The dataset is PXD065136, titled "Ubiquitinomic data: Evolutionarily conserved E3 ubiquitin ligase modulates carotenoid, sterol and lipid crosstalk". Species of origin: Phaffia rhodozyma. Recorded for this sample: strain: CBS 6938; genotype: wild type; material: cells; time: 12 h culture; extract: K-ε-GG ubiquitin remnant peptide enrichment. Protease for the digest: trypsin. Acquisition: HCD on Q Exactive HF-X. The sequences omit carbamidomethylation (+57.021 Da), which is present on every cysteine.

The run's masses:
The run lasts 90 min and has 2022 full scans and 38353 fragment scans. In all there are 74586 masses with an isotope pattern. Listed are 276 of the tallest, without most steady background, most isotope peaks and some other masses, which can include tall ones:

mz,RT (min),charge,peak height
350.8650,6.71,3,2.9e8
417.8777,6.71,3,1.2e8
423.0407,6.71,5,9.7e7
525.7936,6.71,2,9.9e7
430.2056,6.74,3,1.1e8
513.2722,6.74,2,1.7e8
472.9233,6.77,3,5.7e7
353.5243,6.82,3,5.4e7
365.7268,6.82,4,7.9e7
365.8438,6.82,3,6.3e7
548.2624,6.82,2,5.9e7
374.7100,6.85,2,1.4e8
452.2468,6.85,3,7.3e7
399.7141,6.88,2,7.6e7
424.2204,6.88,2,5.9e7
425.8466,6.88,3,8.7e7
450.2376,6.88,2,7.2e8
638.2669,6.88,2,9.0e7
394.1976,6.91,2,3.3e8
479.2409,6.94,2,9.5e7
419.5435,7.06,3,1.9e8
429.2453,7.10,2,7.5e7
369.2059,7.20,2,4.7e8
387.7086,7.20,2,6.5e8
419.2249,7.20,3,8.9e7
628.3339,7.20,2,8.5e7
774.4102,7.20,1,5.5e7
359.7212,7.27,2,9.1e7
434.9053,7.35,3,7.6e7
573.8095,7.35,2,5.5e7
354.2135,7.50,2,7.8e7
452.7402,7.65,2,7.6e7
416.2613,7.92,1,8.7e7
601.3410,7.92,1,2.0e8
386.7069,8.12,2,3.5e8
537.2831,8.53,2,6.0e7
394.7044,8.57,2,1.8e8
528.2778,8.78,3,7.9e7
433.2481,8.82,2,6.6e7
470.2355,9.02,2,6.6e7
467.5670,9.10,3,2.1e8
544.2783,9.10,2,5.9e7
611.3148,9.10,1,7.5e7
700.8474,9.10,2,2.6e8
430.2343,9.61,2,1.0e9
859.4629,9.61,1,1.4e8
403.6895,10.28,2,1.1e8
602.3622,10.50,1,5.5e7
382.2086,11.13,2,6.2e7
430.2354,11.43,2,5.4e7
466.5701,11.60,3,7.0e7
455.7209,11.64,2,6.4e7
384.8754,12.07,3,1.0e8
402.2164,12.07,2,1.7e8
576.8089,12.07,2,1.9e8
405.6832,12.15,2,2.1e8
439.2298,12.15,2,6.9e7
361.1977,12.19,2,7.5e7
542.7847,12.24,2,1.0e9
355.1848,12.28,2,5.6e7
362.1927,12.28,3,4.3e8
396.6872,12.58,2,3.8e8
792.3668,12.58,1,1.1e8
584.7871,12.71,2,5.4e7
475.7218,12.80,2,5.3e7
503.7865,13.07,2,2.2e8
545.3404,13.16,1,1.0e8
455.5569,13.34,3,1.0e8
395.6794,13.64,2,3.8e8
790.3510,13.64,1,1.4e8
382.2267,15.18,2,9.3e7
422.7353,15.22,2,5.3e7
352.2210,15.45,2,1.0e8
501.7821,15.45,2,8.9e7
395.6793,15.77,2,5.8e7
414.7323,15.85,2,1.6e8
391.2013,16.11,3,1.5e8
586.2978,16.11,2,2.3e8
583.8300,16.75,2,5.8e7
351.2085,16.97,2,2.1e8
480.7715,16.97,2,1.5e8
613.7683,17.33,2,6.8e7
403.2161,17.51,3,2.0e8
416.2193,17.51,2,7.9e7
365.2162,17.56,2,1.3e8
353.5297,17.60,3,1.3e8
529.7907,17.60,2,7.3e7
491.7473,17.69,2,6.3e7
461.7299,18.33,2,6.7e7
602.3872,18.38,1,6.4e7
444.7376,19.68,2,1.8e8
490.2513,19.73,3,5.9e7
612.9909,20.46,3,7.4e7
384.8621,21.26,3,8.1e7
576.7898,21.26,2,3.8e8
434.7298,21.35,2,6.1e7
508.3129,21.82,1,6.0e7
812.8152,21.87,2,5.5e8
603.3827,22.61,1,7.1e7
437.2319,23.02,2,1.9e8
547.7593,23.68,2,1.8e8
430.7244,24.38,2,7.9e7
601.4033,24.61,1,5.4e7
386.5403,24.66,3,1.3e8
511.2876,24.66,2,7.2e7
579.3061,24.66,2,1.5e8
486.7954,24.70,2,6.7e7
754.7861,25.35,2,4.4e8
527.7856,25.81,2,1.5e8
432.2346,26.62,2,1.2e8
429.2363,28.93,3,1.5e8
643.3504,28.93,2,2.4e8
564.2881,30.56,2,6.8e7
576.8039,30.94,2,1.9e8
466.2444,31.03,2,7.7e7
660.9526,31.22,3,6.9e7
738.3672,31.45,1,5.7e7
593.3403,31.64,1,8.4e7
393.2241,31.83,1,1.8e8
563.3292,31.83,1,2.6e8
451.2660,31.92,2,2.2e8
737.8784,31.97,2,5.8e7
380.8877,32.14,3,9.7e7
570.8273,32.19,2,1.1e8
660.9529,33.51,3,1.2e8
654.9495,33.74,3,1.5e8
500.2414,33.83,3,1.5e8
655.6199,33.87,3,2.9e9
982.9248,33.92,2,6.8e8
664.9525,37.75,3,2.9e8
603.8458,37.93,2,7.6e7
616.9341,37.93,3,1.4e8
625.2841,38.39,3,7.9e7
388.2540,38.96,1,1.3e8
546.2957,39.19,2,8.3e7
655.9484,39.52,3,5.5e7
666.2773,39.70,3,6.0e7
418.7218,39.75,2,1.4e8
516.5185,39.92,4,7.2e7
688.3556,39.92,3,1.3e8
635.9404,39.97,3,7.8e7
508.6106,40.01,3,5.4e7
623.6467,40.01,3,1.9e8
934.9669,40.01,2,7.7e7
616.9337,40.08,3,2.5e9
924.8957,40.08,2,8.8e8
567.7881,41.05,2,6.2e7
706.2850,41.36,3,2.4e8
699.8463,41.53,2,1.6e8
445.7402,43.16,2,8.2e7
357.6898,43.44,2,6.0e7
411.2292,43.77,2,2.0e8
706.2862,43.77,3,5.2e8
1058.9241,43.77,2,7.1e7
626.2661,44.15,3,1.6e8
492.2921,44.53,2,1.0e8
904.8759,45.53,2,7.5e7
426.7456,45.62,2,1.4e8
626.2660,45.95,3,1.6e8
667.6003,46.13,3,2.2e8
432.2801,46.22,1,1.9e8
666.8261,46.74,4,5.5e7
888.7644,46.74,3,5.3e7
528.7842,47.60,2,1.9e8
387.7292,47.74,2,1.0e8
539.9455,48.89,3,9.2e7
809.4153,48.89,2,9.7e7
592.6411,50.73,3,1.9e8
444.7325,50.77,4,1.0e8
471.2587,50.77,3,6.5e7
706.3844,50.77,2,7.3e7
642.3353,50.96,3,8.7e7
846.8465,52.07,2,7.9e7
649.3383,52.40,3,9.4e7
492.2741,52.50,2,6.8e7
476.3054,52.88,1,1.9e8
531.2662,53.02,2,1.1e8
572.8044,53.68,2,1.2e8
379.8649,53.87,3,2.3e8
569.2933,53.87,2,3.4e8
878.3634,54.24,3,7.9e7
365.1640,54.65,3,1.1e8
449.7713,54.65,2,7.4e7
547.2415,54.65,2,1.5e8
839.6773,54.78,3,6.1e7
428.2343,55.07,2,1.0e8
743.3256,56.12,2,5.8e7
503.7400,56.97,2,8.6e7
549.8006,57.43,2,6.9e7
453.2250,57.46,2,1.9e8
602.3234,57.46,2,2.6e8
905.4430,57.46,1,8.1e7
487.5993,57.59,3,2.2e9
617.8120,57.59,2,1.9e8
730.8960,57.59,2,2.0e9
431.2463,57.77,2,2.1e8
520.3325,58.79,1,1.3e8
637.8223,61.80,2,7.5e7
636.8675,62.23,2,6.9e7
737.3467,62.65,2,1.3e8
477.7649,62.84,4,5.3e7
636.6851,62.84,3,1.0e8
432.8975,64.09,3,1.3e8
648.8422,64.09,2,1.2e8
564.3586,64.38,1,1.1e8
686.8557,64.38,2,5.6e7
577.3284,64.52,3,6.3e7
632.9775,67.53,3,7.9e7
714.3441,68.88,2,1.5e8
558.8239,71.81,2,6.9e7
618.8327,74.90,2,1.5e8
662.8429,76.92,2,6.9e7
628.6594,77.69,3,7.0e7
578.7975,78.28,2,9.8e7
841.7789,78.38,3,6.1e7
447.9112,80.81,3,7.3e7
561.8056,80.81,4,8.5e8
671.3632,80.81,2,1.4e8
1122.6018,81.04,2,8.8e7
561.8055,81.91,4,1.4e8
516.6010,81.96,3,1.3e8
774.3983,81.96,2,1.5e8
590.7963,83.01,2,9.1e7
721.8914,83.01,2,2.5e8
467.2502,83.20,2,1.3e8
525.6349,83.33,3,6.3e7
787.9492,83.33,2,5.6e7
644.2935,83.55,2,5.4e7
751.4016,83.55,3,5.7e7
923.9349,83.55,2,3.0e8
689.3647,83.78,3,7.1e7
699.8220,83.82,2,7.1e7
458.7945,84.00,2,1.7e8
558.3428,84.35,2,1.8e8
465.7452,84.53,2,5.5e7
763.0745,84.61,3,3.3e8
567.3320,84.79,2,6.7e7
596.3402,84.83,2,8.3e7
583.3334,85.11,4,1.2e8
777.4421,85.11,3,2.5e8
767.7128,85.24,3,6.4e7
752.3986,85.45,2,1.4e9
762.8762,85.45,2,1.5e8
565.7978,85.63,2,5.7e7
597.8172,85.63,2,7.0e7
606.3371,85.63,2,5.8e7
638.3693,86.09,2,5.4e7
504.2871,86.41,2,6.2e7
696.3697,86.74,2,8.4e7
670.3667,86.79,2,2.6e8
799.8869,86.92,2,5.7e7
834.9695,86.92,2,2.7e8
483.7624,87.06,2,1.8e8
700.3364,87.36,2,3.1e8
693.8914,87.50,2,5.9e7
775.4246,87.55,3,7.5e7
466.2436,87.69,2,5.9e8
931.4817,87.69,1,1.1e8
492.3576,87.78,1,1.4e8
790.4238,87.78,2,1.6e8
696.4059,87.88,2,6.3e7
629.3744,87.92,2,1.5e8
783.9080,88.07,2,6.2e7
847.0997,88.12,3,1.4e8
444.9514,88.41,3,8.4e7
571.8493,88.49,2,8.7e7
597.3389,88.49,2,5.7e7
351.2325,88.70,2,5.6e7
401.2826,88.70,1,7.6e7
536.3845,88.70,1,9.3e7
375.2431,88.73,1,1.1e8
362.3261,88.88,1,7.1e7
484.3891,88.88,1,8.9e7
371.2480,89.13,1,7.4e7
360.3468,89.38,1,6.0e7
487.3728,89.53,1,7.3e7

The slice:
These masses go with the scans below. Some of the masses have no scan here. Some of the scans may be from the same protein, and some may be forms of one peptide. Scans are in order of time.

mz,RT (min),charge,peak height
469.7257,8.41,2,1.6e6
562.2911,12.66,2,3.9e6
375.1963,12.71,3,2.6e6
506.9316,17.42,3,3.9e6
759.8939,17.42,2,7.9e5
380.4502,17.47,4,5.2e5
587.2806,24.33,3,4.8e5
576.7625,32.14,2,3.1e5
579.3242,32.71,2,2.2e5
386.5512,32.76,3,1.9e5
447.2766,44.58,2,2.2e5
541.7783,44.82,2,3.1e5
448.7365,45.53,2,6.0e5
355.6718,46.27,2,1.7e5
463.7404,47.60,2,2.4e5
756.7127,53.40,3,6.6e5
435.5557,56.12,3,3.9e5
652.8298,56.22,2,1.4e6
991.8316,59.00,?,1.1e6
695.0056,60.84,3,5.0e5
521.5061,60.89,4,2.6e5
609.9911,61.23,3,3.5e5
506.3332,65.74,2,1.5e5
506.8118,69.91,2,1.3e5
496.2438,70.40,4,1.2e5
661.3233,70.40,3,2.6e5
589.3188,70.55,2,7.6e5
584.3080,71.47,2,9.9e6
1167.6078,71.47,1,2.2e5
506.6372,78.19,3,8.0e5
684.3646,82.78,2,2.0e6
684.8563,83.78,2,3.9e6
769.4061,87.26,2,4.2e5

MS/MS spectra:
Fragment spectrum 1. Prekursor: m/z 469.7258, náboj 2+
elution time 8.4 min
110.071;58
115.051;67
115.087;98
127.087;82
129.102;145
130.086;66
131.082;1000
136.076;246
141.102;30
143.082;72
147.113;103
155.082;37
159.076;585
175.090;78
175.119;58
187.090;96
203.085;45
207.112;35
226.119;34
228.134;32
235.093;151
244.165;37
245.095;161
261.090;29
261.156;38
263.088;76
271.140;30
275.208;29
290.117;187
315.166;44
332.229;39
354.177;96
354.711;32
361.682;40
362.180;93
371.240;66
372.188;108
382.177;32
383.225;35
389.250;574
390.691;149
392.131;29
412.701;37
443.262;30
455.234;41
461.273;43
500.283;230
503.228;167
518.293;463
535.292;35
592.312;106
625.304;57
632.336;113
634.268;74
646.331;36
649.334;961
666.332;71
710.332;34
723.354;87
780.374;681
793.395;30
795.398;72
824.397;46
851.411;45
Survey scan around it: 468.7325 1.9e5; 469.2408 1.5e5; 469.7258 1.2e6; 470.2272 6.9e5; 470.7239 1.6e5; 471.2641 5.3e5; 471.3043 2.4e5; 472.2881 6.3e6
What each peak is:
147.11,y1
389.25,y2
518.29,y3
649.33,y4
780.37,y5
390.69,y5²⁺
851.41,y6
159.08,b2
290.12,b3
129.10,y1-H2O
130.09,y1-NH3
371.24,y2-H2O
500.28,y3-H2O
382.18,y5-NH3²⁺
131.08,a2
175.09,int. AM-CO
203.09,int. AM
235.09,int. MM-CO
261.09,int. ME
263.09,int. MM
354.18,int. EK(gg)-H2O
372.19,int. EK(gg)
392.13,int. MME
503.23,int. MEK(gg)
634.27,int. MMEK(gg)
Rank 1: SAMMEK(gg)K (0.99)

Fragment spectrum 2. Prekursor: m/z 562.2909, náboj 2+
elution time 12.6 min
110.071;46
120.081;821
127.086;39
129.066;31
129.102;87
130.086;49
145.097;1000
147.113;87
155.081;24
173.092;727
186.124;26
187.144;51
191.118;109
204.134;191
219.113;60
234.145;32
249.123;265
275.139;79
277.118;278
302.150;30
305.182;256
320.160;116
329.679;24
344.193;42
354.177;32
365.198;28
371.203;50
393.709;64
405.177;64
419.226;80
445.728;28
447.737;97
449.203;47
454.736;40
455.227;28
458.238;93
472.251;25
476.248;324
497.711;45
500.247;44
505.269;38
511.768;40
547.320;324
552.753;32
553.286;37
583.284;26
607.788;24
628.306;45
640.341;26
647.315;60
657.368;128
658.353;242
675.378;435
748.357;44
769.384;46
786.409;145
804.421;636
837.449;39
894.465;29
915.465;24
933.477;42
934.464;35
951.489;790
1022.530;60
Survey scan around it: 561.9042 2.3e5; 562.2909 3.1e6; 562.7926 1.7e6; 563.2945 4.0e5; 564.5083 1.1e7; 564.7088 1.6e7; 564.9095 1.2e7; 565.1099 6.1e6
What each peak is:
147.11,y1
204.13,y2
305.18,y3
547.32,y4
675.38,y5
804.42,y6
951.49,y7
476.25,y7²⁺
1022.53,y8
511.77,y8²⁺
173.09,b2
320.16,b3
449.20,b4
129.10,y1-H2O
130.09,y1-NH3
186.12,y2-H2O
657.37,y5-H2O
658.35,y5-NH3
329.68,y5-NH3²⁺
786.41,y6-H2O
393.71,y6-H2O²⁺
933.48,y7-H2O
934.46,y7-NH3
155.08,b2-H2O
302.15,b3-H2O
145.10,a2
553.29,prec-H2O²⁺
191.12,int. AF-CO
219.11,int. AF
249.12,int. FE-CO
277.12,int. FE
344.19,int. K(gg)T
371.20,int. QK(gg)
405.18,int. FEQ
472.25,int. QK(gg)T
500.25,int. EQK(gg)
647.32,int. FEQK(gg)
120.08,immonium F
Rank 1: TAFEQK(gg)TGK (0.99)

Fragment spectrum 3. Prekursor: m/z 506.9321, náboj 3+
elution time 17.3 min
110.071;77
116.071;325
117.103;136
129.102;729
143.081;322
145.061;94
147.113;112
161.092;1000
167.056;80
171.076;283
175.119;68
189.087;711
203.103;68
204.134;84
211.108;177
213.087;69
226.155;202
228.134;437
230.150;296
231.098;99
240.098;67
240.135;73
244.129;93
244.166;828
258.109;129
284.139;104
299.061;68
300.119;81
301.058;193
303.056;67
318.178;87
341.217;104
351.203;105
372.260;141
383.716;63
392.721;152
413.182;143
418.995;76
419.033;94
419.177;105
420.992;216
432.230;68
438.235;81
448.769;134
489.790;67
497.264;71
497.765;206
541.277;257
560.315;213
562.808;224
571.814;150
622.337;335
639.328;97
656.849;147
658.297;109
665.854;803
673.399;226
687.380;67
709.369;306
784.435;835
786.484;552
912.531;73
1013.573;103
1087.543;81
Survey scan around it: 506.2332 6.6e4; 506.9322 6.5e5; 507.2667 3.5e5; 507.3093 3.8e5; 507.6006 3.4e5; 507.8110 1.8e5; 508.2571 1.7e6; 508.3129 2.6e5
What each peak is:
147.11,y1
244.17,y2
372.26,y3
687.38,y5
784.44,y6
392.72,y6²⁺
912.53,y7
1013.57,y8
571.81,y9²⁺
622.34,y10²⁺
665.85,y11²⁺
709.37,y12²⁺
189.09,b2
129.10,y1-H2O
226.16,y2-H2O
383.72,y6-H2O²⁺
562.81,y9-H2O²⁺
656.85,y11-H2O²⁺
171.08,b2-H2O
258.11,b3-H2O
161.09,a2
203.10,int. TE-CO
213.09,int. TE-H2O
230.15,int. TK
231.10,int. TE
284.14,int. PW
413.18,int. PWE
419.18,int. STET
541.28,int. KPWE
Rank 1: TSSTETKPWEKPK (0.99)

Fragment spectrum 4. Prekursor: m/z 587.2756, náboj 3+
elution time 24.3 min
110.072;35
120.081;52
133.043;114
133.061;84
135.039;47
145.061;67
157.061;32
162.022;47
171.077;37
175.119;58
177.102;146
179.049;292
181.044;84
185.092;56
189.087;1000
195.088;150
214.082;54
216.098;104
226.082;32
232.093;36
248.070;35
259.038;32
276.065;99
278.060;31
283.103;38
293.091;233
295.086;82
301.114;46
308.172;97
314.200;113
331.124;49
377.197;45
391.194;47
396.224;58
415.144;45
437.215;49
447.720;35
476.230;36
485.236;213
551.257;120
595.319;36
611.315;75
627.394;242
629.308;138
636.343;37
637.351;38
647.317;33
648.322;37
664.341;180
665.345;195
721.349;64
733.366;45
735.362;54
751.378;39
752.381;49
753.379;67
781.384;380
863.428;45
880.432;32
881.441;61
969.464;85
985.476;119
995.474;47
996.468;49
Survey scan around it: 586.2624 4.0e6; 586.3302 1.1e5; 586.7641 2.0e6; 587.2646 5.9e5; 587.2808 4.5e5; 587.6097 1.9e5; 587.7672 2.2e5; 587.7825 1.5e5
What each peak is:
175.12,y1
627.39,y4
314.20,y4²⁺
629.31,y10²⁺
721.35,y12²⁺
145.06,b2
232.09,b3
214.08,b3-H2O
301.11,b4-H2O
Rank 1: SGSSPSPSDDSEPLK(gg)R (0.90)

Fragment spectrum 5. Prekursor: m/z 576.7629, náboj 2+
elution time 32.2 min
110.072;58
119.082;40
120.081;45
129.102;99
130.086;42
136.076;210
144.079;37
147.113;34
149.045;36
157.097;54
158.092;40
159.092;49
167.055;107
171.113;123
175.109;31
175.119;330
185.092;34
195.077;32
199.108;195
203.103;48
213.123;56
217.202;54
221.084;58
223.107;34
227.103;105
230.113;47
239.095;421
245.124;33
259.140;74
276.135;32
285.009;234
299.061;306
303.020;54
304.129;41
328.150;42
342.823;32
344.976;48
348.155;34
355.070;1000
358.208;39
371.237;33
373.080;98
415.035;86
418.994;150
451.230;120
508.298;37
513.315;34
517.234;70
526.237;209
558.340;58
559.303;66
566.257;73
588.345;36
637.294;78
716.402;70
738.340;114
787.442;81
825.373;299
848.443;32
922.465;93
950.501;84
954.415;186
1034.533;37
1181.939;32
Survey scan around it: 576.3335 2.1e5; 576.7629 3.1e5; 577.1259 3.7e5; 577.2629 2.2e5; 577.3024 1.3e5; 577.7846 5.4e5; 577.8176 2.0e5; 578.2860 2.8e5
What each peak is:
175.12,y1
451.23,y3
566.26,y4
637.29,y5
738.34,y6
825.37,y7
954.42,y8
526.24,y9²⁺
199.11,b2
328.15,b3
158.09,y1-NH3
517.23,y9-H2O²⁺
171.11,a2
120.08,immonium F
Rank 1: TPESTADFER (0.99)

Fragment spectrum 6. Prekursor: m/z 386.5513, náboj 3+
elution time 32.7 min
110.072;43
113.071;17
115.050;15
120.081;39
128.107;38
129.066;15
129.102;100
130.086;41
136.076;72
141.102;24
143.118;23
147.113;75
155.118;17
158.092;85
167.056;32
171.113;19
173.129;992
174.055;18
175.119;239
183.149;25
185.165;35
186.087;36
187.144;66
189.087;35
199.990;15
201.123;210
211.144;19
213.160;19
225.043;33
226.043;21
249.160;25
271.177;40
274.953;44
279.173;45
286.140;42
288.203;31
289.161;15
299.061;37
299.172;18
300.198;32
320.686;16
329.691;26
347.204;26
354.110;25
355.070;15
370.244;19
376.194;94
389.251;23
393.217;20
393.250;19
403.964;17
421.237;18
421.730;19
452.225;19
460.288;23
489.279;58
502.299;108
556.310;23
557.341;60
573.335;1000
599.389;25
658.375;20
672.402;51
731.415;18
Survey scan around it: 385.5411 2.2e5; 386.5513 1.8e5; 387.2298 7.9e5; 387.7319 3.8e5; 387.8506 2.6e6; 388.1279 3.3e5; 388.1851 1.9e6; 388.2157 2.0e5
What each peak is:
175.12,y1
289.16,y2
376.19,y3
489.28,y4
731.42,y5
186.09,b2
299.17,b3
421.24,y6-H2O²⁺
421.73,y6-NH3²⁺
158.09,a2
271.18,a3
Rank 1: NALQK(gg)LSNR (0.90)

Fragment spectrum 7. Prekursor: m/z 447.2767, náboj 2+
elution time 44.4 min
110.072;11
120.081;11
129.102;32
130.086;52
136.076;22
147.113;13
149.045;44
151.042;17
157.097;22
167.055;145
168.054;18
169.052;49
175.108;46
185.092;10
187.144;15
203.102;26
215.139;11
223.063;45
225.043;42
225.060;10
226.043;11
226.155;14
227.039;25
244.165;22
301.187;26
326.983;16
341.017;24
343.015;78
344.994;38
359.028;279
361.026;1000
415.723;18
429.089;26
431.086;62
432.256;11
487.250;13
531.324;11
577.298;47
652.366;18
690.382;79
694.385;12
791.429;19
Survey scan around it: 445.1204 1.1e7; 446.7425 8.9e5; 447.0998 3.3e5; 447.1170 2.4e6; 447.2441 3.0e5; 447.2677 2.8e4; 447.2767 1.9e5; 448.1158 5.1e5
What each peak is:
147.11,y1
652.37,y6
129.10,y1-H2O
130.09,y1-NH3
120.08,immonium F
Rank 1: KITLGSFK (0.90)

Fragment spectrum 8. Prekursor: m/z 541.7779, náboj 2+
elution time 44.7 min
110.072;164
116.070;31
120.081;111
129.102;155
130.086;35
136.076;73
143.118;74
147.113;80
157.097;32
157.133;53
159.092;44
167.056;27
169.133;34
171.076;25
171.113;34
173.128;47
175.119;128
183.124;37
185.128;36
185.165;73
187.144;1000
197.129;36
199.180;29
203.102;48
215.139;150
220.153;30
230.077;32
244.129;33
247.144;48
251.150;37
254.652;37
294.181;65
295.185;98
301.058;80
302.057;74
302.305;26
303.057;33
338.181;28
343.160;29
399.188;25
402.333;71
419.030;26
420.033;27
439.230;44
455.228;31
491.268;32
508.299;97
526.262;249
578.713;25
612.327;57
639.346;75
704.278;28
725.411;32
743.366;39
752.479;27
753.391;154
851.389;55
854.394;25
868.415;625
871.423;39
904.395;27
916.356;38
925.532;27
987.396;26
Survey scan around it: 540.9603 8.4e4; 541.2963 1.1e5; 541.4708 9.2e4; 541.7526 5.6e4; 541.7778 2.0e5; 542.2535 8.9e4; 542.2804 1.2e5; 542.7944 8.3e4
What each peak is:
175.12,y1
338.18,y2
439.23,y3
526.26,y4
639.35,y5
753.39,y6
868.42,y7
215.14,b2
851.39,y7-NH3
197.13,b2-H2O
187.14,a2
230.08,int. DN
343.16,int. IDN
136.08,immonium Y
Rank 1: TIDNLSTYR (0.99)

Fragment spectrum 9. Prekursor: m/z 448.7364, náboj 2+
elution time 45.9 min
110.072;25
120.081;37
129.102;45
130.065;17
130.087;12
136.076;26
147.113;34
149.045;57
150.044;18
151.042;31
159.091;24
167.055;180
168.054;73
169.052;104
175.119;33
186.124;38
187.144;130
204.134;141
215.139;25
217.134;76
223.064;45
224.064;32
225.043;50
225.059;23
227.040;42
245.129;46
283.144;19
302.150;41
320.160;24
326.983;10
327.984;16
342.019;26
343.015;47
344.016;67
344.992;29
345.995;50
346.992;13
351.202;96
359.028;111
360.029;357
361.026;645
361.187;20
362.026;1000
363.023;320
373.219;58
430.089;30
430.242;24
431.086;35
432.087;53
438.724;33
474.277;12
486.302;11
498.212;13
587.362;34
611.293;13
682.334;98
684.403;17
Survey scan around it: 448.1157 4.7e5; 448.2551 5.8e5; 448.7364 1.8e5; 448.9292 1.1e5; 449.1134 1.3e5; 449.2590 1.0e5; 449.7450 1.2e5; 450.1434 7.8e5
What each peak is:
175.12,y1
498.21,y3
611.29,y4
682.33,y5
215.14,b2
187.14,a2
136.08,immonium Y
Rank 1: TIAICYR (0.40)

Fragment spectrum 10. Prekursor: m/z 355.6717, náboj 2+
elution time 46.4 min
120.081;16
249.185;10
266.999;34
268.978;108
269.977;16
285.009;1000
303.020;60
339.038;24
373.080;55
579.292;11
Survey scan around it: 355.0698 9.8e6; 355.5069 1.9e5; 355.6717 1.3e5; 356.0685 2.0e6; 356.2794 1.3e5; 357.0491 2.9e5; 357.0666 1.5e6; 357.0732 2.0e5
What each peak is: none
Rank 1: unassigned

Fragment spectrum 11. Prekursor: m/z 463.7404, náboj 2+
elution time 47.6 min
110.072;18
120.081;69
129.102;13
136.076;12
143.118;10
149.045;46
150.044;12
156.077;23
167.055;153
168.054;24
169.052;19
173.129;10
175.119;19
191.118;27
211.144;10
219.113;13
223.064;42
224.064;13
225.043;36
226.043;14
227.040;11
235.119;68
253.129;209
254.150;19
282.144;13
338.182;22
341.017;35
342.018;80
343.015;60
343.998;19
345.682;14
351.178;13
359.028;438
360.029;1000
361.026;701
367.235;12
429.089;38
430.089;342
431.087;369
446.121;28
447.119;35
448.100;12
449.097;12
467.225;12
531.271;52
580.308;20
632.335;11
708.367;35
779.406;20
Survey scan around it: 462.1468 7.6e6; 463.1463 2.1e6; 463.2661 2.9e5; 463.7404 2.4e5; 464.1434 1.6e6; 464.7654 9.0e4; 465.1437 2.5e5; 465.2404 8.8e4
What each peak is:
175.12,y1
338.18,y2
467.23,y3
580.31,y4
708.37,y5
779.41,y6
219.11,b2
282.14,y4-NH3²⁺
345.68,y5-H2O²⁺
191.12,a2
120.08,immonium F
136.08,immonium Y
Rank 1: FAQLEYR (0.90)

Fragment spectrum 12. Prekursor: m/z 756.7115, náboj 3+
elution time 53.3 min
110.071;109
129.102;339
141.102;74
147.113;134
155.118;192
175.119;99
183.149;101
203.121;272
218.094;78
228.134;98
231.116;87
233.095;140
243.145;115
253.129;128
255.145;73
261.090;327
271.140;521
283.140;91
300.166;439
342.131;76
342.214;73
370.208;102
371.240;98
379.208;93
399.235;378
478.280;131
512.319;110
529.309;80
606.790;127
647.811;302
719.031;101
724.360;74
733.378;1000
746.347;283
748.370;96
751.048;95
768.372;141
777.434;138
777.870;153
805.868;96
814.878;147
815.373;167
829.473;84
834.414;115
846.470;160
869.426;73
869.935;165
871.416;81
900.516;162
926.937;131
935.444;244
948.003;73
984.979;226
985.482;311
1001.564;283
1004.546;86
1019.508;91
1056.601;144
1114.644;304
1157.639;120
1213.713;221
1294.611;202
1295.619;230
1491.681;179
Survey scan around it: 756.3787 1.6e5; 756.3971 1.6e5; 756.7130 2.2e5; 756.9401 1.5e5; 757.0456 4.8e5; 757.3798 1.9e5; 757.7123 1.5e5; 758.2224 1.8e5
What each peak is:
175.12,y1
733.38,y5
935.44,y7
1491.68,y12
746.35,y12²⁺
814.88,y13²⁺
871.42,y14²⁺
984.98,y16²⁺
300.17,b2
399.24,b3
777.43,b6
768.37,b13²⁺
805.87,y13-H2O²⁺
926.94,y15-NH3²⁺
283.14,b2-NH3
255.15,b4-H2O²⁺
371.24,a3
379.21,int. QIH
478.28,int. VQIH
110.07,immonium H
815.37,y13²⁺ 13C
985.48,y16²⁺ 13C
Rank 1: GK(gg)VQIHPDTDKSDPFWQR (0.90)

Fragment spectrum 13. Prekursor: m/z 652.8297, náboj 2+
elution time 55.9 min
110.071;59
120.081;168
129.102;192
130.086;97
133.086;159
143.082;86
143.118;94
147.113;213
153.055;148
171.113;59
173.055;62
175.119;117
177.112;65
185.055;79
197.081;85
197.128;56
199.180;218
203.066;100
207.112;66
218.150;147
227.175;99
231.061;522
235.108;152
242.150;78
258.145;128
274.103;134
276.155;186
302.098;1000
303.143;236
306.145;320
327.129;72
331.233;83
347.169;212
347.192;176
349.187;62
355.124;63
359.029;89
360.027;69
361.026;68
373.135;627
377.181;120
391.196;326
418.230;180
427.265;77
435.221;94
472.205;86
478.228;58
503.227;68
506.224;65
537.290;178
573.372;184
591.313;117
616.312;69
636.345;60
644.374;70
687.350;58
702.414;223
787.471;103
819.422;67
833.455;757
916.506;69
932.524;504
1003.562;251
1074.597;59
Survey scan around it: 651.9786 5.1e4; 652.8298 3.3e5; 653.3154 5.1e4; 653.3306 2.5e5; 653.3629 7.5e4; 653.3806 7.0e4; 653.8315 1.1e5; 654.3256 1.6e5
What each peak is:
147.11,y1
218.15,y2
331.23,y3
573.37,y4
702.41,y5
833.46,y6
932.52,y7
1003.56,y8
1074.60,y9
231.06,b2
302.10,b3
373.14,b4
472.21,b5
129.10,y1-H2O
130.09,y1-NH3
355.12,b4-H2O
203.07,a2
274.10,a3
143.08,int. AA
143.12,int. AV-CO
171.11,int. AV
242.15,int. AAV
427.27,int. K(gg)LA
503.23,int. MEK(gg)
616.31,int. MEK(gg)L
Rank 1: DDAAVMEK(gg)LAK (0.99)

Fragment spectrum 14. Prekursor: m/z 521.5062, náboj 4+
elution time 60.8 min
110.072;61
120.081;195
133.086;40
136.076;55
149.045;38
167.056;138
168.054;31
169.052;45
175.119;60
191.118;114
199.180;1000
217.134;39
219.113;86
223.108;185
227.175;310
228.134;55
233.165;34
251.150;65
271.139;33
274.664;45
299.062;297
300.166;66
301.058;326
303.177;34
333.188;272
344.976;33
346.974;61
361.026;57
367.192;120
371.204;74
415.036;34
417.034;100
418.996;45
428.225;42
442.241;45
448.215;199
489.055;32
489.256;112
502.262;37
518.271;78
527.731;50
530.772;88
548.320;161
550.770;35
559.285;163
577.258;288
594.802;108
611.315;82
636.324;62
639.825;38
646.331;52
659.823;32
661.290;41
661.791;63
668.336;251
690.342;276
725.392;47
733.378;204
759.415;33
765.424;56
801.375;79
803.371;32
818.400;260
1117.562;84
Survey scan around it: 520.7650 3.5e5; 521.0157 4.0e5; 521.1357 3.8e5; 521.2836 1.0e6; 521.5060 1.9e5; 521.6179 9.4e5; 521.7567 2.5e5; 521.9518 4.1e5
What each peak is:
175.12,y1
303.18,y2
489.26,y3
636.32,y4
733.38,y5
367.19,y5²⁺
803.37,y12²⁺
228.13,b2
110.07,immonium H
120.08,immonium F
Rank 1: VQIHPDTDK(gg)SDPFWQR (0.90)

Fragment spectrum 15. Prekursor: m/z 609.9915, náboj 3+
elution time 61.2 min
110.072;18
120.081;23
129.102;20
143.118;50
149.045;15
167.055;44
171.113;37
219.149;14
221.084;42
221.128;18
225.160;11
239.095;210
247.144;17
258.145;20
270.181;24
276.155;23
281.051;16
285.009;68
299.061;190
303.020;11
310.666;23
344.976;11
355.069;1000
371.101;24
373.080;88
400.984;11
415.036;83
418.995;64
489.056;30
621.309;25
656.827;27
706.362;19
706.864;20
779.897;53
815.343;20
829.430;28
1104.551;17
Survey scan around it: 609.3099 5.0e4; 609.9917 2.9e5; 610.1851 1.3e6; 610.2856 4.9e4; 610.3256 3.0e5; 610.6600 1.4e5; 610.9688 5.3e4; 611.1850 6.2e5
What each peak is:
276.16,y2
1104.55,y10
621.31,y11²⁺
656.83,y12²⁺
706.36,y13²⁺
779.90,y14²⁺
829.43,y15²⁺
171.11,b2
270.18,b3
129.10,y1-H2O
258.15,y2-H2O
143.12,a2
110.07,immonium H
120.08,immonium F
706.86,y13²⁺ 13C
Rank 1: GLVFVAHGLSQAEKDEK (0.90)

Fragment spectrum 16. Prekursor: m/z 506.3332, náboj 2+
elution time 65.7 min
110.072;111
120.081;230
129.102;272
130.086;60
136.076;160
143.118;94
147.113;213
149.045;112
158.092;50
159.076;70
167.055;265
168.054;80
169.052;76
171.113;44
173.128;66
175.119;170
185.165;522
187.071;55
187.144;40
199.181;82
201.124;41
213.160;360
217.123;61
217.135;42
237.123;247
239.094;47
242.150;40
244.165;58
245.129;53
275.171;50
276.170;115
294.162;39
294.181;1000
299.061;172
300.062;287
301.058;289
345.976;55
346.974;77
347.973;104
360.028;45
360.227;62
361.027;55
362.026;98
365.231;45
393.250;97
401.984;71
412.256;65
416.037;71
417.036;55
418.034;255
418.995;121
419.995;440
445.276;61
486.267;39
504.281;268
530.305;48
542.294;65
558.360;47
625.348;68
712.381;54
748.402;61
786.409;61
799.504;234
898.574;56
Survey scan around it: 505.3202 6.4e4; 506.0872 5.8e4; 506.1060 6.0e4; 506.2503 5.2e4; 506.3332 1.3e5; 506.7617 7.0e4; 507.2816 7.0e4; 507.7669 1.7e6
What each peak is:
147.11,y1
275.17,y2
445.28,y4
558.36,y5
799.50,y8
898.57,y9
213.16,b2
129.10,y1-H2O
130.09,y1-NH3
185.17,a2
Rank 1: IVGALIGIQK (0.99)

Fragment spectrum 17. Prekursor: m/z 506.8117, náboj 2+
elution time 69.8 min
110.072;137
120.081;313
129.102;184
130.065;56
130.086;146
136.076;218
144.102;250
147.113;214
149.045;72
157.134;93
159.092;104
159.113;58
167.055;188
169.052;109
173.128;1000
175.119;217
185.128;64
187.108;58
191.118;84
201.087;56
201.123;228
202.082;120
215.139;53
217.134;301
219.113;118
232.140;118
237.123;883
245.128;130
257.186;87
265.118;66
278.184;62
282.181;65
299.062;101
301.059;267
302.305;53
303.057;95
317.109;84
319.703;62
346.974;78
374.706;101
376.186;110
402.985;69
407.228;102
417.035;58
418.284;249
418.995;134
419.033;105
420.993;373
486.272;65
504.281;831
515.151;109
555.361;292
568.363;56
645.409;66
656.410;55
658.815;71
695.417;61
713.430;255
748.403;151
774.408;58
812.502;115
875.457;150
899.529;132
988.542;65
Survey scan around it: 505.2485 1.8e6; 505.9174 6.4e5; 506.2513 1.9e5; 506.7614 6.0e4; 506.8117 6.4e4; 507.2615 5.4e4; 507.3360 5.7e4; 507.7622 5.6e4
What each peak is:
175.12,y1
232.14,y2
555.36,y5
278.18,y5²⁺
656.41,y6
713.43,y7
812.50,y8
899.53,y9
201.12,b2
319.70,y6-H2O²⁺
695.42,y7-H2O
282.18,b3-H2O
173.13,a2
Rank 1: LSVGTPLLGR (0.99)

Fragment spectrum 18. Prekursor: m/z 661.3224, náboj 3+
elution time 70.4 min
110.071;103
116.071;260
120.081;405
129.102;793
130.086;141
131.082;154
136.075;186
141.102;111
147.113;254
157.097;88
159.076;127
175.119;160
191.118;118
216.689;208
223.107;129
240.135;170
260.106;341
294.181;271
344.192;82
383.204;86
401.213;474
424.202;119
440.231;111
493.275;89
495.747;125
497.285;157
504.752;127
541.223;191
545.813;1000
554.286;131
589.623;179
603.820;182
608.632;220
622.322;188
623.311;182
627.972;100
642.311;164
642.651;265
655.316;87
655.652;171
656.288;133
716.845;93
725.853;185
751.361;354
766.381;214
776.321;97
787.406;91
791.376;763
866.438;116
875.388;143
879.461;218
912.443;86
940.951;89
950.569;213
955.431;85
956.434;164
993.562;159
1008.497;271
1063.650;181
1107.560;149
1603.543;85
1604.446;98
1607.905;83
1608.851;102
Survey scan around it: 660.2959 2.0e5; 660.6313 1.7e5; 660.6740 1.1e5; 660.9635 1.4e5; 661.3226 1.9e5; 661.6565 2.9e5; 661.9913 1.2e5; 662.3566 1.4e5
What each peak is:
147.11,y1
294.18,y2
493.28,y4
622.32,y5
751.36,y6
879.46,y7
440.23,y7²⁺
1008.50,y8
504.75,y8²⁺
1107.56,y9
554.29,y9²⁺
603.82,y10²⁺
725.85,y12²⁺
791.38,y13²⁺
912.44,y14²⁺
608.63,y14³⁺
940.95,y15²⁺
159.08,b2
401.21,b3
776.32,b6
875.39,b7
129.10,y1-H2O
130.09,y1-NH3
495.75,y8-H2O²⁺
716.85,y12-H2O²⁺
383.20,b3-H2O
131.08,a2
655.32,prec-H2O³⁺
655.65,prec-NH3³⁺
120.08,immonium F
Rank 1: TGK(gg)MEDVVEKEEAQFK (0.99)

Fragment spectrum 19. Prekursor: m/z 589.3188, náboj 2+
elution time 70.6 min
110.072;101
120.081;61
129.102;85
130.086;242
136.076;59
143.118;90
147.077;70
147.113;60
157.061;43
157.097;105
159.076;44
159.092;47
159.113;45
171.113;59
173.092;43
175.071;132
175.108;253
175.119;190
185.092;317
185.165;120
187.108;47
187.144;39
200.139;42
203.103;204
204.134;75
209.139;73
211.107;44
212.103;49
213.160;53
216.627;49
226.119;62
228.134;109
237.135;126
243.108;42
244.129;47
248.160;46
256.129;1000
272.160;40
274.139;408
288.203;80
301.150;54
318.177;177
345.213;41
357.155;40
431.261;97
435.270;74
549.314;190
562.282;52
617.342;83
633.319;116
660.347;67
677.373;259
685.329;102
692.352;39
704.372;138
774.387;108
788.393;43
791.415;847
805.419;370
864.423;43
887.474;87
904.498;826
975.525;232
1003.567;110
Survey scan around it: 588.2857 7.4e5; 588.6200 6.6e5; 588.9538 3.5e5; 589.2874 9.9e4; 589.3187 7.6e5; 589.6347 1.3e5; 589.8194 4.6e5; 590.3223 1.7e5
What each peak is:
175.12,y1
288.20,y2
435.27,y3
549.31,y4
677.37,y5
791.42,y6
904.50,y7
1003.57,y8
175.07,b2
274.14,b3
660.35,y5-NH3
774.39,y6-NH3
887.47,y7-NH3
157.06,b2-H2O
256.13,b3-H2O
147.08,a2
159.11,int. SV-CO
185.17,int. VL-CO
187.11,int. SV
200.14,int. LN-CO
213.16,int. VL
228.13,int. LN
243.11,int. NQ
120.08,immonium F
Rank 1: SSVLNQNFLR (0.99)

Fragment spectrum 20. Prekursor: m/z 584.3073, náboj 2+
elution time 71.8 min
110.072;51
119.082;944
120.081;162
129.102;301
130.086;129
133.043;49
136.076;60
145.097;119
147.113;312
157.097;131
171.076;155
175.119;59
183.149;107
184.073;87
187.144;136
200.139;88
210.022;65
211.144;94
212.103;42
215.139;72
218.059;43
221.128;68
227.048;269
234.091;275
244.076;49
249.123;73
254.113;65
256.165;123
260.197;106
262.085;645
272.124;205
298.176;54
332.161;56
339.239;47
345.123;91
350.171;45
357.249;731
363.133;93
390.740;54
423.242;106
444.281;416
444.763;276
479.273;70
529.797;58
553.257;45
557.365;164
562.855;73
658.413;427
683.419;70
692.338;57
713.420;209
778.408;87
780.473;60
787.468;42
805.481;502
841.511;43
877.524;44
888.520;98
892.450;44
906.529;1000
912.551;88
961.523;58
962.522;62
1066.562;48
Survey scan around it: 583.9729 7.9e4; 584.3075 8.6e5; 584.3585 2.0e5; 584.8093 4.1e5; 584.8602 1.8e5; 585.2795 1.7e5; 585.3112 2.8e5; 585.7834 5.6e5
What each peak is:
147.11,y1
260.20,y2
357.25,y3
444.28,y4
557.37,y5
658.41,y6
805.48,y7
906.53,y8
1066.56,y9
262.09,b2
363.13,b3
129.10,y1-H2O
130.09,y1-NH3
339.24,y3-H2O
787.47,y7-H2O
888.52,y8-H2O
444.76,y8-H2O²⁺
244.08,b2-H2O
345.12,b3-H2O
234.09,a2
183.15,int. PI-CO
187.14,int. TL-CO
211.14,int. PI
215.14,int. TL
221.13,int. TF-CO
249.12,int. TF
298.18,int. LSP
332.16,int. TFT-H2O
350.17,int. TFT
120.08,immonium F
133.04,immonium C(cam)
Rank 1: TCTFTLSPIK (0.99)

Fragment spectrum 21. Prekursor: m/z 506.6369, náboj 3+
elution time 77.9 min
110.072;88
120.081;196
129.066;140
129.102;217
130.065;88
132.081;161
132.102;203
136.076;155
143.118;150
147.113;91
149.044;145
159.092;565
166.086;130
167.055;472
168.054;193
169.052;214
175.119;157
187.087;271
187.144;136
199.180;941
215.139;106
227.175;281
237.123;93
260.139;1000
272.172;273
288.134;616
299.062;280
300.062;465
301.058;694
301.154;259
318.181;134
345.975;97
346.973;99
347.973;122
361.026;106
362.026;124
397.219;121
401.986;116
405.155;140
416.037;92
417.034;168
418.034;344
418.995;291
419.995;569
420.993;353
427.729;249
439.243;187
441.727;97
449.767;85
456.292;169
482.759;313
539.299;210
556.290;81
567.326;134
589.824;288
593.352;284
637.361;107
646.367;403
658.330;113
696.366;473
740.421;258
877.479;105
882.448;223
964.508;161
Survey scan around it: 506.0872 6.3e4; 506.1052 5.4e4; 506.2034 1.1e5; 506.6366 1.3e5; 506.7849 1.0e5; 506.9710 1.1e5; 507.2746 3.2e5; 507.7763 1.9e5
What each peak is:
175.12,y1
272.17,y2
456.29,y4
593.35,y5
740.42,y6
877.48,y7
439.24,y7²⁺
964.51,y8
482.76,y8²⁺
539.30,y9²⁺
589.82,y10²⁺
646.37,y11²⁺
227.18,b2
567.33,b10²⁺
637.36,y11-H2O²⁺
199.18,a2
110.07,immonium H
120.08,immonium F
Rank 1: LILTLSHFHAIPR (0.99)

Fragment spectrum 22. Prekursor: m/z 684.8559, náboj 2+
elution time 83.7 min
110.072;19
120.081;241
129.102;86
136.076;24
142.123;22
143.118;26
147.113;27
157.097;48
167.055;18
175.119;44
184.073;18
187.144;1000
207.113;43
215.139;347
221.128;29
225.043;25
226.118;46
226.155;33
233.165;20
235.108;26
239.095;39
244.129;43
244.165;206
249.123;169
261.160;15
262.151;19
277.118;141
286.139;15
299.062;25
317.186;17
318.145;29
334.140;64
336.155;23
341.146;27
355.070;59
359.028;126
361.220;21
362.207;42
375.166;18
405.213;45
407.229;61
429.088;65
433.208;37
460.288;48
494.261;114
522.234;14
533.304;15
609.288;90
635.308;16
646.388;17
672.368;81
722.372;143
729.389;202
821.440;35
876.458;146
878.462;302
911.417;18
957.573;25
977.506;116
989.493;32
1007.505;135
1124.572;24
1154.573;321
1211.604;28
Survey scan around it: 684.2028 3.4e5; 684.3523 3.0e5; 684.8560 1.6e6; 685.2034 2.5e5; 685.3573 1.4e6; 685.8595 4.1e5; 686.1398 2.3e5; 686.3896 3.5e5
What each peak is:
147.11,y1
244.17,y2
407.23,y3
494.26,y4
609.29,y5
722.37,y6
821.44,y7
878.46,y8
1007.51,y9
1154.57,y10
215.14,b2
362.21,b3
129.10,y1-H2O
226.16,y2-H2O
989.49,y9-H2O
187.14,a2
157.10,int. GV
233.17,int. IF-CO
249.12,int. FE-CO
261.16,int. IF
277.12,int. FE
286.14,int. EGV
334.14,int. FEG
433.21,int. FEGV
120.08,immonium F
136.08,immonium Y
Rank 1: TIFEGVIDSYPK (0.99)

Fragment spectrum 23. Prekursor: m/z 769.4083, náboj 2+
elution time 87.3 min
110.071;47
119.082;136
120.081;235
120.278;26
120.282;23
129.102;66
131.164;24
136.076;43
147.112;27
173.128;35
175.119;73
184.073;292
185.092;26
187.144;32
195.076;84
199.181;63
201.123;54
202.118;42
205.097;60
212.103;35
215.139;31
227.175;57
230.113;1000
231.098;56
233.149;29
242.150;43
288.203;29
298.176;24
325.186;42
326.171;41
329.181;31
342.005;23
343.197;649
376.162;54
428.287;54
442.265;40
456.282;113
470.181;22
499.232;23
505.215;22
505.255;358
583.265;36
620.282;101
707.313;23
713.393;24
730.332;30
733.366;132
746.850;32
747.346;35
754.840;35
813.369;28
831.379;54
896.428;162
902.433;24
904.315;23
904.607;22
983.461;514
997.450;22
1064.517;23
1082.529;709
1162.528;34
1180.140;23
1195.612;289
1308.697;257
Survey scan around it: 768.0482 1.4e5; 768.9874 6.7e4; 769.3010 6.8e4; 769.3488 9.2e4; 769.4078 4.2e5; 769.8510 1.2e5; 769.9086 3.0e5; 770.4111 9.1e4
What each peak is:
175.12,y1
288.20,y2
505.26,y4
620.28,y5
733.37,y6
896.43,y7
983.46,y8
1082.53,y9
1195.61,y10
1308.70,y11
230.11,b2
343.20,b3
456.28,b4
1064.52,y9-H2O
212.10,b2-H2O
325.19,b3-H2O
326.17,b3-NH3
202.12,a2
428.29,a4
199.18,int. LI-CO
227.18,int. LI
242.15,int. QL
136.08,immonium Y
Rank 1: TQLIVSYLDGCLR (0.99)

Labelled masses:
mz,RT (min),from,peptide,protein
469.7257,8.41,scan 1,SAMMEK(gg)K,Calcium-transporting ATPase (A0A0F7SQ77)
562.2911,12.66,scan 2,TAFEQK(gg)TGK,Calcium-transporting ATPase (A0A0F7SQ77)
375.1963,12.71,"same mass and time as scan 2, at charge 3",TAFEQK(gg)TGK,Calcium-transporting ATPase (A0A0F7SQ77)
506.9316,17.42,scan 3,TSSTETKPWEKPK,rRNA processing protein Rrp5 (A0A0F7SEG1)
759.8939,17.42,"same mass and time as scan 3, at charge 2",TSSTETKPWEKPK,rRNA processing protein Rrp5 (A0A0F7SEG1)
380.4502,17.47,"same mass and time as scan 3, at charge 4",TSSTETKPWEKPK,rRNA processing protein Rrp5 (A0A0F7SEG1)
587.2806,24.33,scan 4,SGSSPSPSDDSEPLK(gg)R,APA1_2 (A0A0F7SX69)
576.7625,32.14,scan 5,TPESTADFER,rRNA processing protein Rrp5 (A0A0F7SEG1)
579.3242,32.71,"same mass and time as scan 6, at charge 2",NALQK(gg)LSNR,COP9 signalosome complex subunit 6 (A0A0F7SXN4)
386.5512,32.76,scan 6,NALQK(gg)LSNR,COP9 signalosome complex subunit 6 (A0A0F7SXN4)
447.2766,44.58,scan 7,KITLGSFK,rRNA processing protein Rrp5 (A0A0F7SEG1)
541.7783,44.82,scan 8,TIDNLSTYR,Calcium-transporting ATPase (A0A0F7SQ77)
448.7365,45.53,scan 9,TIAICYR (only a guess),"Calcium-transporting ATPase (A0A0F7SQ77), if the peptide is right"
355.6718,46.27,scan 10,unassigned,-
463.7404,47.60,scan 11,FAQLEYR,rRNA processing protein Rrp5 (A0A0F7SEG1)
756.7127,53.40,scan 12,GK(gg)VQIHPDTDKSDPFWQR,Calcium-transporting ATPase (A0A0F7SQ77)
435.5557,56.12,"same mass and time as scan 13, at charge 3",DDAAVMEK(gg)LAK,Gtp binding protein cdc42 (A0A0F7SJK4)
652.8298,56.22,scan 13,DDAAVMEK(gg)LAK,Gtp binding protein cdc42 (A0A0F7SJK4)
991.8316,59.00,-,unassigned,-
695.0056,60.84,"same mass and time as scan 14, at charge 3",VQIHPDTDK(gg)SDPFWQR,Calcium-transporting ATPase (A0A0F7SQ77)
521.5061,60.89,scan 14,VQIHPDTDK(gg)SDPFWQR,Calcium-transporting ATPase (A0A0F7SQ77)
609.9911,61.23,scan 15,GLVFVAHGLSQAEKDEK,rRNA processing protein Rrp5 (A0A0F7SEG1)
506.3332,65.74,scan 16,IVGALIGIQK,COP9 signalosome complex subunit 6 (A0A0F7SXN4)
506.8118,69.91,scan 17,LSVGTPLLGR,rRNA processing protein Rrp5 (A0A0F7SEG1)
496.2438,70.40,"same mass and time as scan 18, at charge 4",TGK(gg)MEDVVEKEEAQFK,Calcium-transporting ATPase (A0A0F7SQ77)
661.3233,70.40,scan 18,TGK(gg)MEDVVEKEEAQFK,Calcium-transporting ATPase (A0A0F7SQ77)
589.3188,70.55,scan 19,SSVLNQNFLR,rRNA processing protein Rrp5 (A0A0F7SEG1)
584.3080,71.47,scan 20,TCTFTLSPIK,rRNA processing protein Rrp5 (A0A0F7SEG1)
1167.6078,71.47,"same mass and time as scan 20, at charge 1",TCTFTLSPIK,rRNA processing protein Rrp5 (A0A0F7SEG1)
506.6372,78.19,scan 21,LILTLSHFHAIPR,APA1_2 (A0A0F7SX69)
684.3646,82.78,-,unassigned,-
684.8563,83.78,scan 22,TIFEGVIDSYPK,rRNA processing protein Rrp5 (A0A0F7SEG1)
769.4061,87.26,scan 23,TQLIVSYLDGCLR,COP9 signalosome complex subunit 6 (A0A0F7SXN4)

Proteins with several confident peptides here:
- Scans 1, 2, 8, 12, 14 and 18: 6 peptides of Calcium-transporting ATPase (A0A0F7SQ77, Phaffia rhodozyma). These scans cover residues 146-167, 1233-1241, 1259-1265 and 1312-1329 of its 1333 residues. Scan 9 may belong here too.
- Scans 3, 5, 7, 11, 15, 17, 19, 20 and 22: 9 peptides of rRNA processing protein Rrp5 (A0A0F7SEG1, Phaffia rhodozyma). These scans cover residues 28-40, 139-148, 337-346, 534-543, 810-826, 839-846, 1067-1076, 1233-1239 and 1248-1259 of its 1353 residues.
- Scans 4 and 21: 2 peptides of APA1_2 (A0A0F7SX69, Phaffia rhodozyma). These scans cover residues 62-77 and 280-292 of its 356 residues.
- Scans 6, 16 and 23: 3 peptides of COP9 signalosome complex subunit 6 (A0A0F7SXN4, Phaffia rhodozyma). These scans cover residues 46-55 and 249-270 of its 371 residues.